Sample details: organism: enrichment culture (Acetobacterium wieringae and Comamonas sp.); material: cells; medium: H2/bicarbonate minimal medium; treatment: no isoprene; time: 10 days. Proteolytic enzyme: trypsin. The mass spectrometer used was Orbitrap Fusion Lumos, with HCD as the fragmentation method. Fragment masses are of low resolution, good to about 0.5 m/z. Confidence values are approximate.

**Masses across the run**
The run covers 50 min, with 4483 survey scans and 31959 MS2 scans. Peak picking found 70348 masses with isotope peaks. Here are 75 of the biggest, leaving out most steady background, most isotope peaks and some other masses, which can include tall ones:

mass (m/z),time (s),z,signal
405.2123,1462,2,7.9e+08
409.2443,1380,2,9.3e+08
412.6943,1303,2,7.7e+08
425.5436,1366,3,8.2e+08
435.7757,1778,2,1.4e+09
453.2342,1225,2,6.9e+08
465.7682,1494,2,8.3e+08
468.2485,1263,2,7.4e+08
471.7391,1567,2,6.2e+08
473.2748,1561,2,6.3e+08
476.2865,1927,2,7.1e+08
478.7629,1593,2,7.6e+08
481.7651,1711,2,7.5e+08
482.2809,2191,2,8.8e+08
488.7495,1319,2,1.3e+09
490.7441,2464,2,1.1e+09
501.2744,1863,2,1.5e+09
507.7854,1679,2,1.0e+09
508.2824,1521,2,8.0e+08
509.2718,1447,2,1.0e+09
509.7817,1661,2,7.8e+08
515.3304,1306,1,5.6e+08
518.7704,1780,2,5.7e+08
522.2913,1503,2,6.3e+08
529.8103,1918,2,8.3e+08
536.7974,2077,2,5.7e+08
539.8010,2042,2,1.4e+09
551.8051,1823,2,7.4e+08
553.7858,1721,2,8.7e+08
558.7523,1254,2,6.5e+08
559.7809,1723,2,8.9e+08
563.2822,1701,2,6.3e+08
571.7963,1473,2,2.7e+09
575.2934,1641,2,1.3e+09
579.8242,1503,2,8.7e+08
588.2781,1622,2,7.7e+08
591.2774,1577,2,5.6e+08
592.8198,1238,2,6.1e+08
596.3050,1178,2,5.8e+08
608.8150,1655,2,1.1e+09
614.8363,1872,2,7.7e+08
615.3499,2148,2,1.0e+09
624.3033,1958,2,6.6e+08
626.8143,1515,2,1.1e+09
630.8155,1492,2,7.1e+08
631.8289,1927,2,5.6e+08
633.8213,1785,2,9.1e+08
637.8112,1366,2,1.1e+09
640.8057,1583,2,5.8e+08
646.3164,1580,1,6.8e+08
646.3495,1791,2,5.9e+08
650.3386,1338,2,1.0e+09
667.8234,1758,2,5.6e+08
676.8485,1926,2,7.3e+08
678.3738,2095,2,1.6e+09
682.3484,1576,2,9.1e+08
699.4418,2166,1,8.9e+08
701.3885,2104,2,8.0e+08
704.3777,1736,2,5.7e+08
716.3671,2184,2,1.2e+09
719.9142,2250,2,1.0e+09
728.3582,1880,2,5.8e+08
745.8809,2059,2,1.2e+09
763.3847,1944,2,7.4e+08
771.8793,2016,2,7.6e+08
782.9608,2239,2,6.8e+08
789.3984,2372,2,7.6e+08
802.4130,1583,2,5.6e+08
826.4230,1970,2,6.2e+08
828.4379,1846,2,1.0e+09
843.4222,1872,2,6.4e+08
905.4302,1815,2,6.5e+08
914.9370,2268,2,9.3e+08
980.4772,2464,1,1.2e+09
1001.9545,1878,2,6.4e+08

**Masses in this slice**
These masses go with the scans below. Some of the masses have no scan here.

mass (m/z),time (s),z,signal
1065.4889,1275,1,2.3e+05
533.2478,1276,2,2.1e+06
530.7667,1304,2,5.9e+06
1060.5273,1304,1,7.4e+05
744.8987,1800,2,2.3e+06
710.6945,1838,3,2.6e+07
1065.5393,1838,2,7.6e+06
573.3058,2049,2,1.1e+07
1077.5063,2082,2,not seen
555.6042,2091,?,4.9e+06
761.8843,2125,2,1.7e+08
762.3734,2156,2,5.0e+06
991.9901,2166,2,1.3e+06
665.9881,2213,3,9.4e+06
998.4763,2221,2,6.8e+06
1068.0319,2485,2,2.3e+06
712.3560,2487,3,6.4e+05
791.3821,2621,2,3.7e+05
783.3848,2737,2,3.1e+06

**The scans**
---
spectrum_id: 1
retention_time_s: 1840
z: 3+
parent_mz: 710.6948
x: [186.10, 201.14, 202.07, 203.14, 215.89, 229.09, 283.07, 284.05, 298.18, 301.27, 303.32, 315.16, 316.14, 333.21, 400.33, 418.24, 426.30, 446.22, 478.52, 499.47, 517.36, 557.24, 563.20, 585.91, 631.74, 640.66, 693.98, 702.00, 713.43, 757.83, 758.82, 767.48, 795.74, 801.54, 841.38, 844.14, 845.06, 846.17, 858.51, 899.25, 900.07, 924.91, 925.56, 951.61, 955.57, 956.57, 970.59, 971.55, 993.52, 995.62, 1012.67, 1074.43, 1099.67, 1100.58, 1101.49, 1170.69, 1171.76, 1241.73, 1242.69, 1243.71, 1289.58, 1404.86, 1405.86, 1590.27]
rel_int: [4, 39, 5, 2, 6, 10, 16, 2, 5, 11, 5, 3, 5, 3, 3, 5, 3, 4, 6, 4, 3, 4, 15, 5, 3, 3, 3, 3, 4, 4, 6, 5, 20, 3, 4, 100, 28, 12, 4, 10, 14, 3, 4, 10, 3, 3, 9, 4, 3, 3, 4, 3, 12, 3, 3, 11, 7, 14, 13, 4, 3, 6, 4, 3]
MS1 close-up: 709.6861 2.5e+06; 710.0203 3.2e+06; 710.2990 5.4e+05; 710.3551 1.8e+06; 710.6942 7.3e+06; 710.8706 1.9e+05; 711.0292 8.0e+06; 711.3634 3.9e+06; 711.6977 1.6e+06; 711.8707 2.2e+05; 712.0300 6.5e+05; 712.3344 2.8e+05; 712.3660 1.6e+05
Best candidate: DLSQPGQYAAEEKVDVVGPK (prob. 99%)
What each peak is: y3 at 301.27, y4 at 400.33, y5 at 499.47, y7 at 713.43, y9 at 970.59, y10 at 1099.67, y11 at 1170.69, y11²⁺ at 585.91, y12 at 1241.73, y13 at 1404.86, y15²⁺ at 795.74, y16²⁺ at 844.14, y16³⁺ at 563.20, y18²⁺ at 951.61, b2 at 229.09, b3 at 316.14, b12 at 1289.58, y13-H2O²⁺ at 693.98, y17-H2O²⁺ at 899.25, b3-H2O at 298.18, b4-H2O at 426.30, a2 at 201.14, y9 iso1 at 971.55, y10 iso1 at 1100.58, y11 iso1 at 1171.76, y12 iso1 at 1242.69, y13 iso1 at 1405.86

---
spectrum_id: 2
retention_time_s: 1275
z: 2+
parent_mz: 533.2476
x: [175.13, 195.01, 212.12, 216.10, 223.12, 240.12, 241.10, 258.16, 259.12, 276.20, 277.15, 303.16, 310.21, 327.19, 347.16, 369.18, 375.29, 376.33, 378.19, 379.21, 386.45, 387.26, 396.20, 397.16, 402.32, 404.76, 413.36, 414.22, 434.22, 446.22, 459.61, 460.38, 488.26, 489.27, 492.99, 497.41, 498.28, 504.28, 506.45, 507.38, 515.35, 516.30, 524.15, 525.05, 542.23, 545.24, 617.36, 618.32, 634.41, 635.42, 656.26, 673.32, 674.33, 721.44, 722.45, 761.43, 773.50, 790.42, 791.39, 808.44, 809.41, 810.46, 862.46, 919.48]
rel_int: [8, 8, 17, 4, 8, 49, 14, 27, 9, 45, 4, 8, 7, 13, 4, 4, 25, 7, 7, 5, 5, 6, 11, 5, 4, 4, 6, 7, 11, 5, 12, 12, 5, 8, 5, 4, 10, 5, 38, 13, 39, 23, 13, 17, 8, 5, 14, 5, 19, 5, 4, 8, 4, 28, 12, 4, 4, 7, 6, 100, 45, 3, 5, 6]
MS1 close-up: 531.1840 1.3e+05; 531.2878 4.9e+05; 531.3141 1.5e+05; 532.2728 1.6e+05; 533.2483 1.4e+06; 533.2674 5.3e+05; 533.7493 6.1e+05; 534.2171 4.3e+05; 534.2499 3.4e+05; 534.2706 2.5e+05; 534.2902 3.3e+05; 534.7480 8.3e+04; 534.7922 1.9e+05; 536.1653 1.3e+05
Best candidate: EQSSQMVEK (prob. 99%)
What each peak is: y2 at 276.20, y3 at 375.29, y4 at 506.45, y5 at 634.41, y6 at 721.44, y7 at 808.44, y7²⁺ at 404.76, b2 at 258.16, y4-H2O at 488.26, y4-NH3 at 489.27, y5-NH3 at 617.36, b2-H2O at 240.12, b3-H2O at 327.19, b4-H2O at 414.22, b5-H2O at 542.23, b6-H2O at 673.32, precursor-H2O²⁺ at 524.15, y3 iso1 at 376.33, y4 iso1 at 507.38, y5-NH3 iso1 at 618.32, y5 iso1 at 635.42, y6 iso1 at 722.45, y7 iso1 at 809.41

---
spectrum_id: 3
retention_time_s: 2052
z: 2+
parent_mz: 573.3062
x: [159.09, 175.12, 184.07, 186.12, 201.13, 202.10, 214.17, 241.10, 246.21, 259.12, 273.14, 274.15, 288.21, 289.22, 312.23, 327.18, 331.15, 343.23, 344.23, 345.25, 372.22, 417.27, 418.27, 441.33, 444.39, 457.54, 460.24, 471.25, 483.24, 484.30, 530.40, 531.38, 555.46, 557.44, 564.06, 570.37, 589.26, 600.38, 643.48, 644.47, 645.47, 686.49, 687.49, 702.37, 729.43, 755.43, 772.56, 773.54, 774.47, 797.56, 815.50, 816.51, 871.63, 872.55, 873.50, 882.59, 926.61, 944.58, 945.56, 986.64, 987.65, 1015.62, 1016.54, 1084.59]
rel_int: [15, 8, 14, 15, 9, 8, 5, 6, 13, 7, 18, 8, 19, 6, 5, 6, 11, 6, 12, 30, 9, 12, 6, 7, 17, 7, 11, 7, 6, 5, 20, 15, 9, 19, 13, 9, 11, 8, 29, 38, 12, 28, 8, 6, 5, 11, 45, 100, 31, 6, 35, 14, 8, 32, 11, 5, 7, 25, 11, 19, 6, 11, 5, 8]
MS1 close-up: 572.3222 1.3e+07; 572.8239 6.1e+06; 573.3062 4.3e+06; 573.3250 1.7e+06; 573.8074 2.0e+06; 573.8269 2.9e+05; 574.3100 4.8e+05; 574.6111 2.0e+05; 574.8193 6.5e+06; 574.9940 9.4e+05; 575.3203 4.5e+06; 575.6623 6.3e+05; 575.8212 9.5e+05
Best candidate: [Carbamyl]-SAEEELVVVK (prob. 80%)
What each peak is: y2 at 246.21, y3 at 345.25, y4 at 444.39, y5 at 557.44, y6 at 686.49, y7 at 815.50, y8 at 944.58, y9 at 1015.62, b2 at 202.10, b3 at 331.15, b4 at 460.24, b5 at 589.26, b6 at 702.37, y3-H2O at 327.18, y7-H2O at 797.56, y8-H2O at 926.61, b2-H2O at 184.07, b8-H2O at 882.59, y6 iso1 at 687.49, y7 iso1 at 816.51, y8 iso1 at 945.56, y9 iso1 at 1016.54

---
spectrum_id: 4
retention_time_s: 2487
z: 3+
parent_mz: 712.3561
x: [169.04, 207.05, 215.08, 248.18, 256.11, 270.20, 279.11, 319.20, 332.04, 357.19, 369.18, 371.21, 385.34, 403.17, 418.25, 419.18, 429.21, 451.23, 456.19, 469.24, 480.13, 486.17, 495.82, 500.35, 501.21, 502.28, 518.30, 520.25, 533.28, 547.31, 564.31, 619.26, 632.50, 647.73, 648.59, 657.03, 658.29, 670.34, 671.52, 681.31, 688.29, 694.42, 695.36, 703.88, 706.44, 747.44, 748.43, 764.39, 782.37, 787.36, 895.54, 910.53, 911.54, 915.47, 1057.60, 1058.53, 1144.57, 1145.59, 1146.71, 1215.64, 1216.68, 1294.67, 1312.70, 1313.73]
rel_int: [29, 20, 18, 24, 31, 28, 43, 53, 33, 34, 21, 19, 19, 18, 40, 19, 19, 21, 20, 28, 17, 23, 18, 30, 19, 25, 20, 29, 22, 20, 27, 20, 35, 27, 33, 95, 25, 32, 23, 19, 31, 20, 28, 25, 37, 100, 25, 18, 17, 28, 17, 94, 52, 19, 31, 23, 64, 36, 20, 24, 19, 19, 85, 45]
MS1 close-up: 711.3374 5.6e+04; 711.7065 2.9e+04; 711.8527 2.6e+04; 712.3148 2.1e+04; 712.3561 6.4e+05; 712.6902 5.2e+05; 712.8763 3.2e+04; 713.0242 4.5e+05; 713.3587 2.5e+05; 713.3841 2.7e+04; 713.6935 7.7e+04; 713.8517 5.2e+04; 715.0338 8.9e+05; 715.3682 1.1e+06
Best candidate: DSFSTVSVPASFYDTIVATK (prob. 99%)
What each peak is: y2 at 248.18, y3 at 319.20, y4 at 418.25, y6 at 632.50, y7 at 747.44, y8 at 910.53, y9 at 1057.60, y10 at 1144.57, y11 at 1215.64, y12 at 1312.70, y12²⁺ at 657.03, y12-H2O at 1294.67, b5-H2O at 520.25, b6-H2O at 619.26, y7 iso1 at 748.43, y8 iso1 at 911.54, y9 iso1 at 1058.53, y10 iso1 at 1145.59, y11 iso1 at 1216.68, y12 iso1 at 1313.73

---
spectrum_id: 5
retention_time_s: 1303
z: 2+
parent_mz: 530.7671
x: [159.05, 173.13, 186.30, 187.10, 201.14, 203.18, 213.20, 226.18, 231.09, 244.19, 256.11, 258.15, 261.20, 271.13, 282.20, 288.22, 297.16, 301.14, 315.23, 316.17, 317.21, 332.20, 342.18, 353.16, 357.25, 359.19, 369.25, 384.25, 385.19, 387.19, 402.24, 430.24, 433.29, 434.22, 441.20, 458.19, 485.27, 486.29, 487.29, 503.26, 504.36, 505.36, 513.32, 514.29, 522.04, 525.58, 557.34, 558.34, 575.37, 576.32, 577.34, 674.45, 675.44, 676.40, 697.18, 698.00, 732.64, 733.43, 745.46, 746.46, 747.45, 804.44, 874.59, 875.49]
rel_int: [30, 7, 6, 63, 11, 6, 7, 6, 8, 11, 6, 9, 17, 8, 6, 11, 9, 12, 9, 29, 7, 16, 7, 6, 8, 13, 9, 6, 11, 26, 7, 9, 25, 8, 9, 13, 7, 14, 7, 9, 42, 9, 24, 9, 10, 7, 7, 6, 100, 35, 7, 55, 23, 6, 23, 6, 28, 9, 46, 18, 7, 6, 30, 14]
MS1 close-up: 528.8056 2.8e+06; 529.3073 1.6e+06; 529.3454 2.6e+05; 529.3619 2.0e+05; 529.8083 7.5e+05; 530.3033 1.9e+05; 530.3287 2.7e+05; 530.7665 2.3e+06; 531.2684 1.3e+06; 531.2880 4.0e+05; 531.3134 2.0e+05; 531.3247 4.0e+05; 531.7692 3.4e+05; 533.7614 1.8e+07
Best candidate: GEEAVAATANK (prob. 99%)
What each peak is: y2 at 261.20, y3 at 332.20, y4 at 433.29, y5 at 504.36, y6 at 575.37, y7 at 674.45, y8 at 745.46, y9 at 874.59, b2 at 187.10, b3 at 316.17, b4 at 387.19, b5 at 486.29, y2-NH3 at 244.19, y3-NH3 at 315.23, b4-H2O at 369.25, a2 at 159.05, a3 at 288.22, a4 at 359.19, precursor-H2O²⁺ at 522.04, y4 iso1 at 434.22, y5 iso1 at 505.36, y6 iso1 at 576.32, y7 iso1 at 675.44, y8 iso1 at 746.46, y9 iso1 at 875.49

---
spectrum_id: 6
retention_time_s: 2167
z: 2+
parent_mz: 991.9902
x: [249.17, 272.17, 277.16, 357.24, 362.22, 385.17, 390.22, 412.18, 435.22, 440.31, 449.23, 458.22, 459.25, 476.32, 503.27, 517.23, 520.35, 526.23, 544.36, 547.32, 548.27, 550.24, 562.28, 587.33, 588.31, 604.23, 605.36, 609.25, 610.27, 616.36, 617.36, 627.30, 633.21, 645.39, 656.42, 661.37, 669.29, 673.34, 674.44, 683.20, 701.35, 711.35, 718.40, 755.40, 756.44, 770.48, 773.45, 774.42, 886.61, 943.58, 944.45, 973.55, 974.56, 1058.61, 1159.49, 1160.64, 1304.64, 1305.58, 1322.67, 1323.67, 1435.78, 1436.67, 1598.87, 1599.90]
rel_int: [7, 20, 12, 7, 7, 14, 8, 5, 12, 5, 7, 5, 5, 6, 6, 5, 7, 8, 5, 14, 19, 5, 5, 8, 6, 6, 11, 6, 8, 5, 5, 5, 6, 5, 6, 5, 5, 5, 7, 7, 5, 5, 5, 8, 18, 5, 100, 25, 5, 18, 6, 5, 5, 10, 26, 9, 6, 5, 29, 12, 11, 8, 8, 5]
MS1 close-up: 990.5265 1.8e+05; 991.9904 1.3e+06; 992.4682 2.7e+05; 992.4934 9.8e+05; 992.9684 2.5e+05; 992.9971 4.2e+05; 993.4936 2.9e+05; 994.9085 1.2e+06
Best candidate: GDVIYLYTDGIPEANNTK (prob. 99%)
What each peak is: y3 at 362.22, y4 at 476.32, y5 at 547.32, y7 at 773.45, y8 at 886.61, y9 at 943.58, y10 at 1058.61, y11 at 1159.49, y12 at 1322.67, y13 at 1435.78, y13²⁺ at 718.40, y14 at 1598.87, b3 at 272.17, b4 at 385.17, b5 at 548.27, b6 at 661.37, y4-H2O at 458.22, y4-NH3 at 459.25, y7-H2O at 755.40, y7-NH3 at 756.44, y12-H2O at 1304.64, a4 at 357.24, a5 at 520.35, y7 iso1 at 774.42, y9 iso1 at 944.45, y11 iso1 at 1160.64, y12 iso1 at 1323.67, y14 iso1 at 1599.90

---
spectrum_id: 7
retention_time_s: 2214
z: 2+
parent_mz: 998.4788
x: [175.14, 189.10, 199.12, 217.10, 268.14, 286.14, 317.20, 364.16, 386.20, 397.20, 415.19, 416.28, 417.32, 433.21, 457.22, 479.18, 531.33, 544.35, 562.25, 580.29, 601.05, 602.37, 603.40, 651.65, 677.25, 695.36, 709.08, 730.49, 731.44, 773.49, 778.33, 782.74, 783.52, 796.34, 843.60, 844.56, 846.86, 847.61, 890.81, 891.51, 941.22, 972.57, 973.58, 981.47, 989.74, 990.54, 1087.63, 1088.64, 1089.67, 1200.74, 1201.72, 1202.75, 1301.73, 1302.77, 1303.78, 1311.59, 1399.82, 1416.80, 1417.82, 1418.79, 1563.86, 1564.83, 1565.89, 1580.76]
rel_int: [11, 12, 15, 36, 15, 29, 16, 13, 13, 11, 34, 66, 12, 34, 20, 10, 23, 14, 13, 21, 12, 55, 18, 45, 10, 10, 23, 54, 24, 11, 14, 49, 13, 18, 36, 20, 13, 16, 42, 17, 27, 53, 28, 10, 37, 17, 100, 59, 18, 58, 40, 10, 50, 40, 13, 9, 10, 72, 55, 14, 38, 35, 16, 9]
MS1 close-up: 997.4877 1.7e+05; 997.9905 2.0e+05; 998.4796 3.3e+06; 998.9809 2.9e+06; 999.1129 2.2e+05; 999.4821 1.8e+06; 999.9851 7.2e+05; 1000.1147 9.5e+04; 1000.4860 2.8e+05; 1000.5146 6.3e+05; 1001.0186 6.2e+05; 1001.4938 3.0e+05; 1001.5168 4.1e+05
Best candidate: DTSEFDTLDELKADVAAR (prob. 99%)
What each peak is: y1 at 175.14, y3 at 317.20, y4 at 416.28, y5 at 531.33, y6 at 602.37, y7 at 730.49, y8 at 843.60, y9 at 972.57, y10 at 1087.63, y10²⁺ at 544.35, y11 at 1200.74, y11²⁺ at 601.05, y12 at 1301.73, y12²⁺ at 651.65, y13 at 1416.80, y13²⁺ at 709.08, y14 at 1563.86, y14²⁺ at 782.74, y16²⁺ at 890.81, y17²⁺ at 941.22, b2 at 217.10, b4 at 433.21, b5 at 580.29, b6 at 695.36, b7 at 796.34, b14 at 1580.76, y13-NH3 at 1399.82, y14-H2O²⁺ at 773.49, b2-H2O at 199.12, b3-H2O at 286.14, b4-H2O at 415.19, b5-H2O at 562.25, b6-H2O at 677.25, b7-H2O at 778.33, b8-H2O at 891.51, a2 at 189.10, precursor-H2O²⁺ at 989.74, y4 iso1 at 417.32, y6 iso1 at 603.40, y7 iso1 at 731.44, y8 iso1 at 844.56, y9 iso1 at 973.58, y10 iso1 at 1088.64, y11 iso1 at 1201.72, y12 iso1 at 1302.77, y13 iso1 at 1417.82, y14 iso1 at 1564.83

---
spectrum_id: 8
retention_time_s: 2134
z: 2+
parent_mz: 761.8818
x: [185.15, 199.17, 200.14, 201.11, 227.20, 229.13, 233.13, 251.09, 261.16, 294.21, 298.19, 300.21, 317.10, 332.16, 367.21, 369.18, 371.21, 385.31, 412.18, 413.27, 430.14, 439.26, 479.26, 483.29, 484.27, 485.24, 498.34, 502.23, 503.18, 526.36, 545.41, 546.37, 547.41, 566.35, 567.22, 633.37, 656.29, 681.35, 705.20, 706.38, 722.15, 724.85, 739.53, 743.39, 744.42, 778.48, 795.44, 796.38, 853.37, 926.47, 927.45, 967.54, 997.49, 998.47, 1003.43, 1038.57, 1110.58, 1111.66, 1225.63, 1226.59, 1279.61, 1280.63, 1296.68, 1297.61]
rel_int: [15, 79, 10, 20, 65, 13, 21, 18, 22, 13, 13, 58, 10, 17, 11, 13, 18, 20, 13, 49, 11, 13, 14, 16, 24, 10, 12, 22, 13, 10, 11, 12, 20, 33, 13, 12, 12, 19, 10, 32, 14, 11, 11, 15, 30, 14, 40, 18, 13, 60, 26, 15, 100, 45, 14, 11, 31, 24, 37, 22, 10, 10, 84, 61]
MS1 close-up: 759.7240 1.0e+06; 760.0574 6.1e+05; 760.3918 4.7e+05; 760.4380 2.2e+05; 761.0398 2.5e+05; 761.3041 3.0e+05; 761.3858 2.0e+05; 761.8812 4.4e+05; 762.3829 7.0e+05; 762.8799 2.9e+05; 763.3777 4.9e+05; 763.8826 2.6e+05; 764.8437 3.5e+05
Best candidate: ILADLAMNDSNAFK (prob. 99%)
What each peak is: y2 at 294.21, y4 at 479.26, y5 at 566.35, y6 at 681.35, y7 at 795.44, y8 at 926.47, y9 at 997.49, y10 at 1110.58, y11 at 1225.63, y12 at 1296.68, b2 at 227.20, b3 at 298.19, b4 at 413.27, b5 at 526.36, y12-NH3 at 1279.61, a2 at 199.17, a4 at 385.31, a5 at 498.34, y5 iso1 at 567.22, y7 iso1 at 796.38, y8 iso1 at 927.45, y9 iso1 at 998.47, y10 iso1 at 1111.66, y11 iso1 at 1226.59, y12-NH3 iso1 at 1280.63, y12 iso1 at 1297.61

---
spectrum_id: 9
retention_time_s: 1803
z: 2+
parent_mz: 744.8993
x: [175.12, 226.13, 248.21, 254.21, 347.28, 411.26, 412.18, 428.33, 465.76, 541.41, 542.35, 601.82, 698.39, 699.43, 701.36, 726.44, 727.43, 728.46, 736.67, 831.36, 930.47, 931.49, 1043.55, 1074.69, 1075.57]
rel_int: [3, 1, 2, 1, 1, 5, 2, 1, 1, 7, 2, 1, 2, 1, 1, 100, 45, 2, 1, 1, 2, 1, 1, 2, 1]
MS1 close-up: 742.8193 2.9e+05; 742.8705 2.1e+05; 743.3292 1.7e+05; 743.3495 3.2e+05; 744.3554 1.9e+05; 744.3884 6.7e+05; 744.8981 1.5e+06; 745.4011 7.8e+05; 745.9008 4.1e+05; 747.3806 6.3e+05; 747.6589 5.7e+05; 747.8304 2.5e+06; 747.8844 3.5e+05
Best candidate: N[Deamidated]GNKSDVDVIVVTK (prob. 65%) or NGN[Deamidated]KSDVDVIVVTK (prob. 20%)
What each peak is for the first candidate: y2 at 248.21, y3 at 347.28, b8 at 831.36, b9 at 930.47, b10 at 1043.55, y5-H2O at 541.41, b7-H2O at 698.39, b9 iso1 at 931.49

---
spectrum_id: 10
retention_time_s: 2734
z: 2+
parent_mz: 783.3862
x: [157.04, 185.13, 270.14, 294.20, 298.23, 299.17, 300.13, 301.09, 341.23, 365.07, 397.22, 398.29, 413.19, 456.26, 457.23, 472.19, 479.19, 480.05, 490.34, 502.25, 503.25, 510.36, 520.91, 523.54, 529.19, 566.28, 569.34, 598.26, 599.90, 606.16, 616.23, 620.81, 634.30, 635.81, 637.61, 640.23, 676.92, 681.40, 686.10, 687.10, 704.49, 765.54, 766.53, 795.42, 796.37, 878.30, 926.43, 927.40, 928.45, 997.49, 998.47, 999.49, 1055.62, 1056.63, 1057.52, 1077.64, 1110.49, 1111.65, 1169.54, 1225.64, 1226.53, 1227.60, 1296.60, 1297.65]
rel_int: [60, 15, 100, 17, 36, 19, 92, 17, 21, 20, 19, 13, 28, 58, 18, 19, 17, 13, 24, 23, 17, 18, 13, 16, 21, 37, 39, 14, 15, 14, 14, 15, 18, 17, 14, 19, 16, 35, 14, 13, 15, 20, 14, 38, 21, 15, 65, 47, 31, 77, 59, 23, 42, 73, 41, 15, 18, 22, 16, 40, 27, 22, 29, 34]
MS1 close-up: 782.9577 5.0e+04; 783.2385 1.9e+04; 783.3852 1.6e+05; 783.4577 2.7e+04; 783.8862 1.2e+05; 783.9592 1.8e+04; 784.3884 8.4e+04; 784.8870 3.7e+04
Compared with scan 8, this peptide measures about 43.01 Da heavier. The peaks in common include that scan's y5, y6, y7, y8, y9, y10, y11 and y12. Moved by the same mass: that scan's b2 to 270.14, b3 to 341.23, b4 to 456.26, b5 to 569.34.
Best candidate: [Carbamyl]-ILADLAMNDSNAFK (prob. 90%)
What each peak is: y2 at 294.20, y4 at 479.19, y5 at 566.28, y6 at 681.40, y7 at 795.42, y8 at 926.43, y9 at 997.49, y10 at 1110.49, y11 at 1225.64, y12 at 1296.60, b1 at 157.04, b2 at 270.14, b3 at 341.23, b4 at 456.26, b5 at 569.34, b6 at 640.23, b4 iso1 at 457.23, y7 iso1 at 796.37, y8 iso1 at 927.40, y9 iso1 at 998.47, y11 iso1 at 1226.53

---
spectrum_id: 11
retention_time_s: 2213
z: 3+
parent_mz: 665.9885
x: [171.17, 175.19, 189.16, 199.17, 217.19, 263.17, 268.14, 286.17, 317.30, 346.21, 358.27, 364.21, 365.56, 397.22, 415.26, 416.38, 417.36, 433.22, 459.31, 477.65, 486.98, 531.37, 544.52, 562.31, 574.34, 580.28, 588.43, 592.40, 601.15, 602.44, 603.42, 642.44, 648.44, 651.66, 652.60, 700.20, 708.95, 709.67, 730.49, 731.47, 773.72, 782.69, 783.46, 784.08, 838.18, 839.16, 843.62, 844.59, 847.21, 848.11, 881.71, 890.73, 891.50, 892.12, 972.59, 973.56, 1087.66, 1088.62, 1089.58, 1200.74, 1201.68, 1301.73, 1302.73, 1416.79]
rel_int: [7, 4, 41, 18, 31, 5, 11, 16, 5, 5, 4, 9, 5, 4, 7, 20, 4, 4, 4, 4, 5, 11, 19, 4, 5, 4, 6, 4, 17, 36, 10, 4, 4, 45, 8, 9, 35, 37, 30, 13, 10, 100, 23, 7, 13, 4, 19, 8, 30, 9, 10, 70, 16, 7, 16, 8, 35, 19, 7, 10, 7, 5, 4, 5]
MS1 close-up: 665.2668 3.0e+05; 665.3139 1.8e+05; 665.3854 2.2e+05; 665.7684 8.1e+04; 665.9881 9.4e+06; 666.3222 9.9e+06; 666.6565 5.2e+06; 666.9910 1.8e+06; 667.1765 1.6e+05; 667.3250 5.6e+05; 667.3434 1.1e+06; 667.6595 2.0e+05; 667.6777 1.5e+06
The same neutral mass as scan 7, at another charge and at about the same time. The peaks in common include scan 7's y11, y11²⁺, y12, y12²⁺, y13, y13²⁺, y14²⁺ and y16²⁺.
Best candidate: DTSEFDTLDELKADVAAR (prob. 99%)
What each peak is: y1 at 175.19, y3 at 317.30, y4 at 416.38, y5 at 531.37, y6 at 602.44, y7 at 730.49, y8 at 843.62, y9 at 972.59, y9²⁺ at 486.98, y10 at 1087.66, y10²⁺ at 544.52, y11 at 1200.74, y11²⁺ at 601.15, y12 at 1301.73, y12²⁺ at 651.66, y13 at 1416.79, y13²⁺ at 708.95, y14²⁺ at 782.69, y15²⁺ at 847.21, y16²⁺ at 890.73, b2 at 217.19, b4 at 433.22, b5 at 580.28, y12-H2O²⁺ at 642.44, y13-H2O²⁺ at 700.20, y14-H2O²⁺ at 773.72, y15-H2O²⁺ at 838.18, y16-H2O²⁺ at 881.71, b2-H2O at 199.17, b3-H2O at 286.17, b4-H2O at 415.26, b5-H2O at 562.31, a2 at 189.16, y4 iso1 at 417.36, y6 iso1 at 603.42, y7 iso1 at 731.47, y8 iso1 at 844.59, y9 iso1 at 973.56, y10 iso1 at 1088.62, y11 iso1 at 1201.68, y12 iso1 at 1302.73

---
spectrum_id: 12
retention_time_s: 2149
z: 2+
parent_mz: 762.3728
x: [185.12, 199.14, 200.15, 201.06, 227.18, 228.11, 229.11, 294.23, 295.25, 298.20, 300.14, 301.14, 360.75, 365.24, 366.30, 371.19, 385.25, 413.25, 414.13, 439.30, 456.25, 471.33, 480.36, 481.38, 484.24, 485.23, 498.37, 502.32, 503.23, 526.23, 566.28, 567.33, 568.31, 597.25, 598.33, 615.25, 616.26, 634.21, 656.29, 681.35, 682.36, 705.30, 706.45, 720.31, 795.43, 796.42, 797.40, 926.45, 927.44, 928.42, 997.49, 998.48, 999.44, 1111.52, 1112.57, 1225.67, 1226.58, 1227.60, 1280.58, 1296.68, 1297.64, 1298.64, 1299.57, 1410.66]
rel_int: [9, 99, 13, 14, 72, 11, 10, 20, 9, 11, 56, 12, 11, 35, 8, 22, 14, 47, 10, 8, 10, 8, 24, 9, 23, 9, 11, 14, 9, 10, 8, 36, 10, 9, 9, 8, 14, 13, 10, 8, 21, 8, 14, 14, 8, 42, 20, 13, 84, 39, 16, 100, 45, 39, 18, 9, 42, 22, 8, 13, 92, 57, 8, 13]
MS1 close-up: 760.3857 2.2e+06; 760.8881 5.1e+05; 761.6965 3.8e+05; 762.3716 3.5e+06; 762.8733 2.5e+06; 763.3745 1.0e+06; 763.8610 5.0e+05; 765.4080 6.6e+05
Against scan 8, this peptide measures about 0.98 Da heavier. Shared peaks include that scan's b2, b3, b4, b5 and y2.
Best candidate: ILADLAMNDSN[Deamidated]AFK (prob. 98%)
What each peak is: y2 at 294.23, y3 at 365.24, y4 at 480.36, y5 at 567.33, y6 at 682.36, y7 at 796.42, y8 at 927.44, y9 at 998.48, y10 at 1111.52, y11 at 1226.58, y12 at 1297.64, y13 at 1410.66, b2 at 227.18, b3 at 298.20, b4 at 413.25, b5 at 526.23, y12-NH3 at 1280.58, a2 at 199.14, a4 at 385.25, a5 at 498.37, y3 iso1 at 366.30, b4 iso1 at 414.13, y4 iso1 at 481.38, y5 iso1 at 568.31, y7 iso1 at 797.40, y8 iso1 at 928.42, y9 iso1 at 999.44, y10 iso1 at 1112.57, y11 iso1 at 1227.60, y12 iso1 at 1298.64

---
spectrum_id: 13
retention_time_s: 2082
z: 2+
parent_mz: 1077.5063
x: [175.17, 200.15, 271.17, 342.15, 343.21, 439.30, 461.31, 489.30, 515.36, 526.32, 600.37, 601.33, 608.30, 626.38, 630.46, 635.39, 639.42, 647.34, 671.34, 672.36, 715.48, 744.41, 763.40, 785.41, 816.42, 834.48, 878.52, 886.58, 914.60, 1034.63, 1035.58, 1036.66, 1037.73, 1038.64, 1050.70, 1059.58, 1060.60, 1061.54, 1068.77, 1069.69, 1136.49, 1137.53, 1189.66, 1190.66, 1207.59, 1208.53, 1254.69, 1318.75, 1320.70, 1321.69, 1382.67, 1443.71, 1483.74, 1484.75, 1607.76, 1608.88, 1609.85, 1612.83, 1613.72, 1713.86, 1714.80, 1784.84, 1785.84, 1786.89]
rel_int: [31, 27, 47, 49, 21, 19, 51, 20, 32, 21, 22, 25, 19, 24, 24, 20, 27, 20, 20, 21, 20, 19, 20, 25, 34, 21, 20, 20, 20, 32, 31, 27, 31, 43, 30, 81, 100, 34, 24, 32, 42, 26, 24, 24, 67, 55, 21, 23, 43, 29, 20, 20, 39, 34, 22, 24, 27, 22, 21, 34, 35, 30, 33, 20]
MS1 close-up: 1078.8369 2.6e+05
Best candidate: AQAVATEYIATTNIMDGNDR (prob. 99%)
What each peak is: y1 at 175.17, y4 at 461.31, y10 at 1136.49, y11 at 1207.59, y12 at 1320.70, y13 at 1483.74, y14 at 1612.83, y15 at 1713.86, y16 at 1784.84, b2 at 200.15, b3 at 271.17, b7 at 671.34, b8 at 834.48, y11-H2O at 1189.66, b8-H2O at 816.42, precursor-H2O²⁺ at 1068.77, y10 iso1 at 1137.53, y11 iso1 at 1208.53, y12 iso1 at 1321.69, y13 iso1 at 1484.75, y14 iso1 at 1613.72, y15 iso1 at 1714.80, y16 iso1 at 1785.84

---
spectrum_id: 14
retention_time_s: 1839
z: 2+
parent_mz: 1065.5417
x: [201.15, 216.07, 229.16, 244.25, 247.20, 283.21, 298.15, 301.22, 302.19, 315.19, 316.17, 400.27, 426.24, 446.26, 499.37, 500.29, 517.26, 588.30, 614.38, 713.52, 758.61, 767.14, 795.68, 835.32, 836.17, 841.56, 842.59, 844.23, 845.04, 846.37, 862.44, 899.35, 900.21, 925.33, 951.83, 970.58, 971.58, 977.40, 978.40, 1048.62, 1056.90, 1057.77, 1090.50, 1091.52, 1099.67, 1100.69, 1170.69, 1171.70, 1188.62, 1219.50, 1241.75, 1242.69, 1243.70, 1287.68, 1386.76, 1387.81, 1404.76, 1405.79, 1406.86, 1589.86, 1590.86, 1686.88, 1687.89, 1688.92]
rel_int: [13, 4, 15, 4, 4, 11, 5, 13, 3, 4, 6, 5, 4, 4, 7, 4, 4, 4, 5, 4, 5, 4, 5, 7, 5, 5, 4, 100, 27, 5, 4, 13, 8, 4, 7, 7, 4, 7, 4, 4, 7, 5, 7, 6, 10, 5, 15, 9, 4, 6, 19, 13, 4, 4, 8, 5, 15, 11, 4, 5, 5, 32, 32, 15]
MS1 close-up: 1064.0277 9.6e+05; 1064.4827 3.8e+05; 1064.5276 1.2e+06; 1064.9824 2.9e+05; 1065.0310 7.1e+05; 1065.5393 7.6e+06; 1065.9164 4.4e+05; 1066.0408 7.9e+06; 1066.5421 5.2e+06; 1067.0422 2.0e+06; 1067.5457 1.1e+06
The same neutral mass as scan 1, in a different charge state and at about the same time. Recurring here: that scan's y7, y9, y10, y11, y12, y13, y15²⁺ and y16²⁺.
Best candidate: DLSQPGQYAAEEKVDVVGPK (prob. 99%)
What each peak is: y2 at 244.25, y3 at 301.22, y4 at 400.27, y5 at 499.37, y6 at 614.38, y7 at 713.52, y8 at 841.56, y9 at 970.58, y10 at 1099.67, y11 at 1170.69, y12 at 1241.75, y13 at 1404.76, y14²⁺ at 767.14, y15 at 1589.86, y15²⁺ at 795.68, y16 at 1686.88, y16²⁺ at 844.23, b2 at 229.16, b3 at 316.17, y3-H2O at 283.21, y13-H2O at 1386.76, b3-H2O at 298.15, b4-H2O at 426.24, a2 at 201.15, y9 iso1 at 971.58, y10 iso1 at 1100.69, y11 iso1 at 1171.70, y12 iso1 at 1242.69, y13 iso1 at 1405.79, y15 iso1 at 1590.86, y16 iso1 at 1687.89

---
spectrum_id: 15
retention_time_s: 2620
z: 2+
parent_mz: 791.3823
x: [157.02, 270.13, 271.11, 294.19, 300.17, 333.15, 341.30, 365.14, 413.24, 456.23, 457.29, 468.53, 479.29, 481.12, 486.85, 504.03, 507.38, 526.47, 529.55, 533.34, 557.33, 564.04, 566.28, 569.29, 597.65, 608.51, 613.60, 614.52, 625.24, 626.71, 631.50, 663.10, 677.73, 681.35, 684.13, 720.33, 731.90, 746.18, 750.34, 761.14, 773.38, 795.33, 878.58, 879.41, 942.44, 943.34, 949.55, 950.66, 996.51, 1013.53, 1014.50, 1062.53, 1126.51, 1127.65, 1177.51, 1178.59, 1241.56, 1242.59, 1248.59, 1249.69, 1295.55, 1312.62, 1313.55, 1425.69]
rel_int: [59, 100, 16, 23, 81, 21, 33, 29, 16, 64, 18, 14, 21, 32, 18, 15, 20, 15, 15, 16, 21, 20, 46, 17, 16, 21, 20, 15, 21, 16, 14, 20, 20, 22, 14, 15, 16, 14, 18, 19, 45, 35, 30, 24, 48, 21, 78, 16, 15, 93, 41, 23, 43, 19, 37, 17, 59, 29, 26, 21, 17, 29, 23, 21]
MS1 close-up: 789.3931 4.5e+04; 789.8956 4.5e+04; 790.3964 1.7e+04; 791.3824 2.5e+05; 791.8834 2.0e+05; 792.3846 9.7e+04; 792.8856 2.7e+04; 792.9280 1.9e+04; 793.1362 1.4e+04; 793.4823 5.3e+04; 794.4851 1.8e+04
Against scan 10, the neutral mass is about 15.99 Da heavier. The peaks in common include that scan's b3, b4, b5, y2, y4, y5, y6 and y7. Shifted by that mass: that scan's y8 to 942.44, y9 to 1013.53, y10 to 1126.51, y11 to 1241.56, y12 to 1312.62.
Best candidate: [Carbamyl]-ILADLAM[Oxidation]NDSNAFK (prob. 85%)
What each peak is: y2 at 294.19, y3 at 365.14, y4 at 479.29, y5 at 566.28, y6 at 681.35, y7 at 795.33, y8 at 942.44, y9 at 1013.53, y9²⁺ at 507.38, y10 at 1126.51, y10²⁺ at 564.04, y11 at 1241.56, y12 at 1312.62, y13 at 1425.69, b1 at 157.02, b2 at 270.13, b3 at 341.30, b4 at 456.23, b5 at 569.29, y12-NH3 at 1295.55, b4 iso1 at 457.29, y8 iso1 at 943.34, y9 iso1 at 1014.50, y10 iso1 at 1127.65, y11 iso1 at 1242.59, y12 iso1 at 1313.55

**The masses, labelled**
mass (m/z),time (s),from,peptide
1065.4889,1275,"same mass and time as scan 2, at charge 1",EQSSQMVEK
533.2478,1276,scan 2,EQSSQMVEK
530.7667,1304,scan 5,GEEAVAATANK
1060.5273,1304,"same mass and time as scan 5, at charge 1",GEEAVAATANK
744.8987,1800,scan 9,N[Deamidated]GNKSDVDVIVVTK (site uncertain)
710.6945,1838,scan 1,DLSQPGQYAAEEKVDVVGPK
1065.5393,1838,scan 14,DLSQPGQYAAEEKVDVVGPK
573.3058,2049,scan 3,[Carbamyl]-SAEEELVVVK (uncertain)
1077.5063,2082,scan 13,AQAVATEYIATTNIMDGNDR
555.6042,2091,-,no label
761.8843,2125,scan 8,ILADLAMNDSNAFK
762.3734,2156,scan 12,ILADLAMNDSN[Deamidated]AFK
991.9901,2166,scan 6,GDVIYLYTDGIPEANNTK
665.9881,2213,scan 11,DTSEFDTLDELKADVAAR
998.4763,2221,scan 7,DTSEFDTLDELKADVAAR
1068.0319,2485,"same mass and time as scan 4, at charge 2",DSFSTVSVPASFYDTIVATK
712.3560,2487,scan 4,DSFSTVSVPASFYDTIVATK
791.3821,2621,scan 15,[Carbamyl]-ILADLAM[Oxidation]NDSNAFK
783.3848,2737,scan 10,[Carbamyl]-ILADLAMNDSNAFK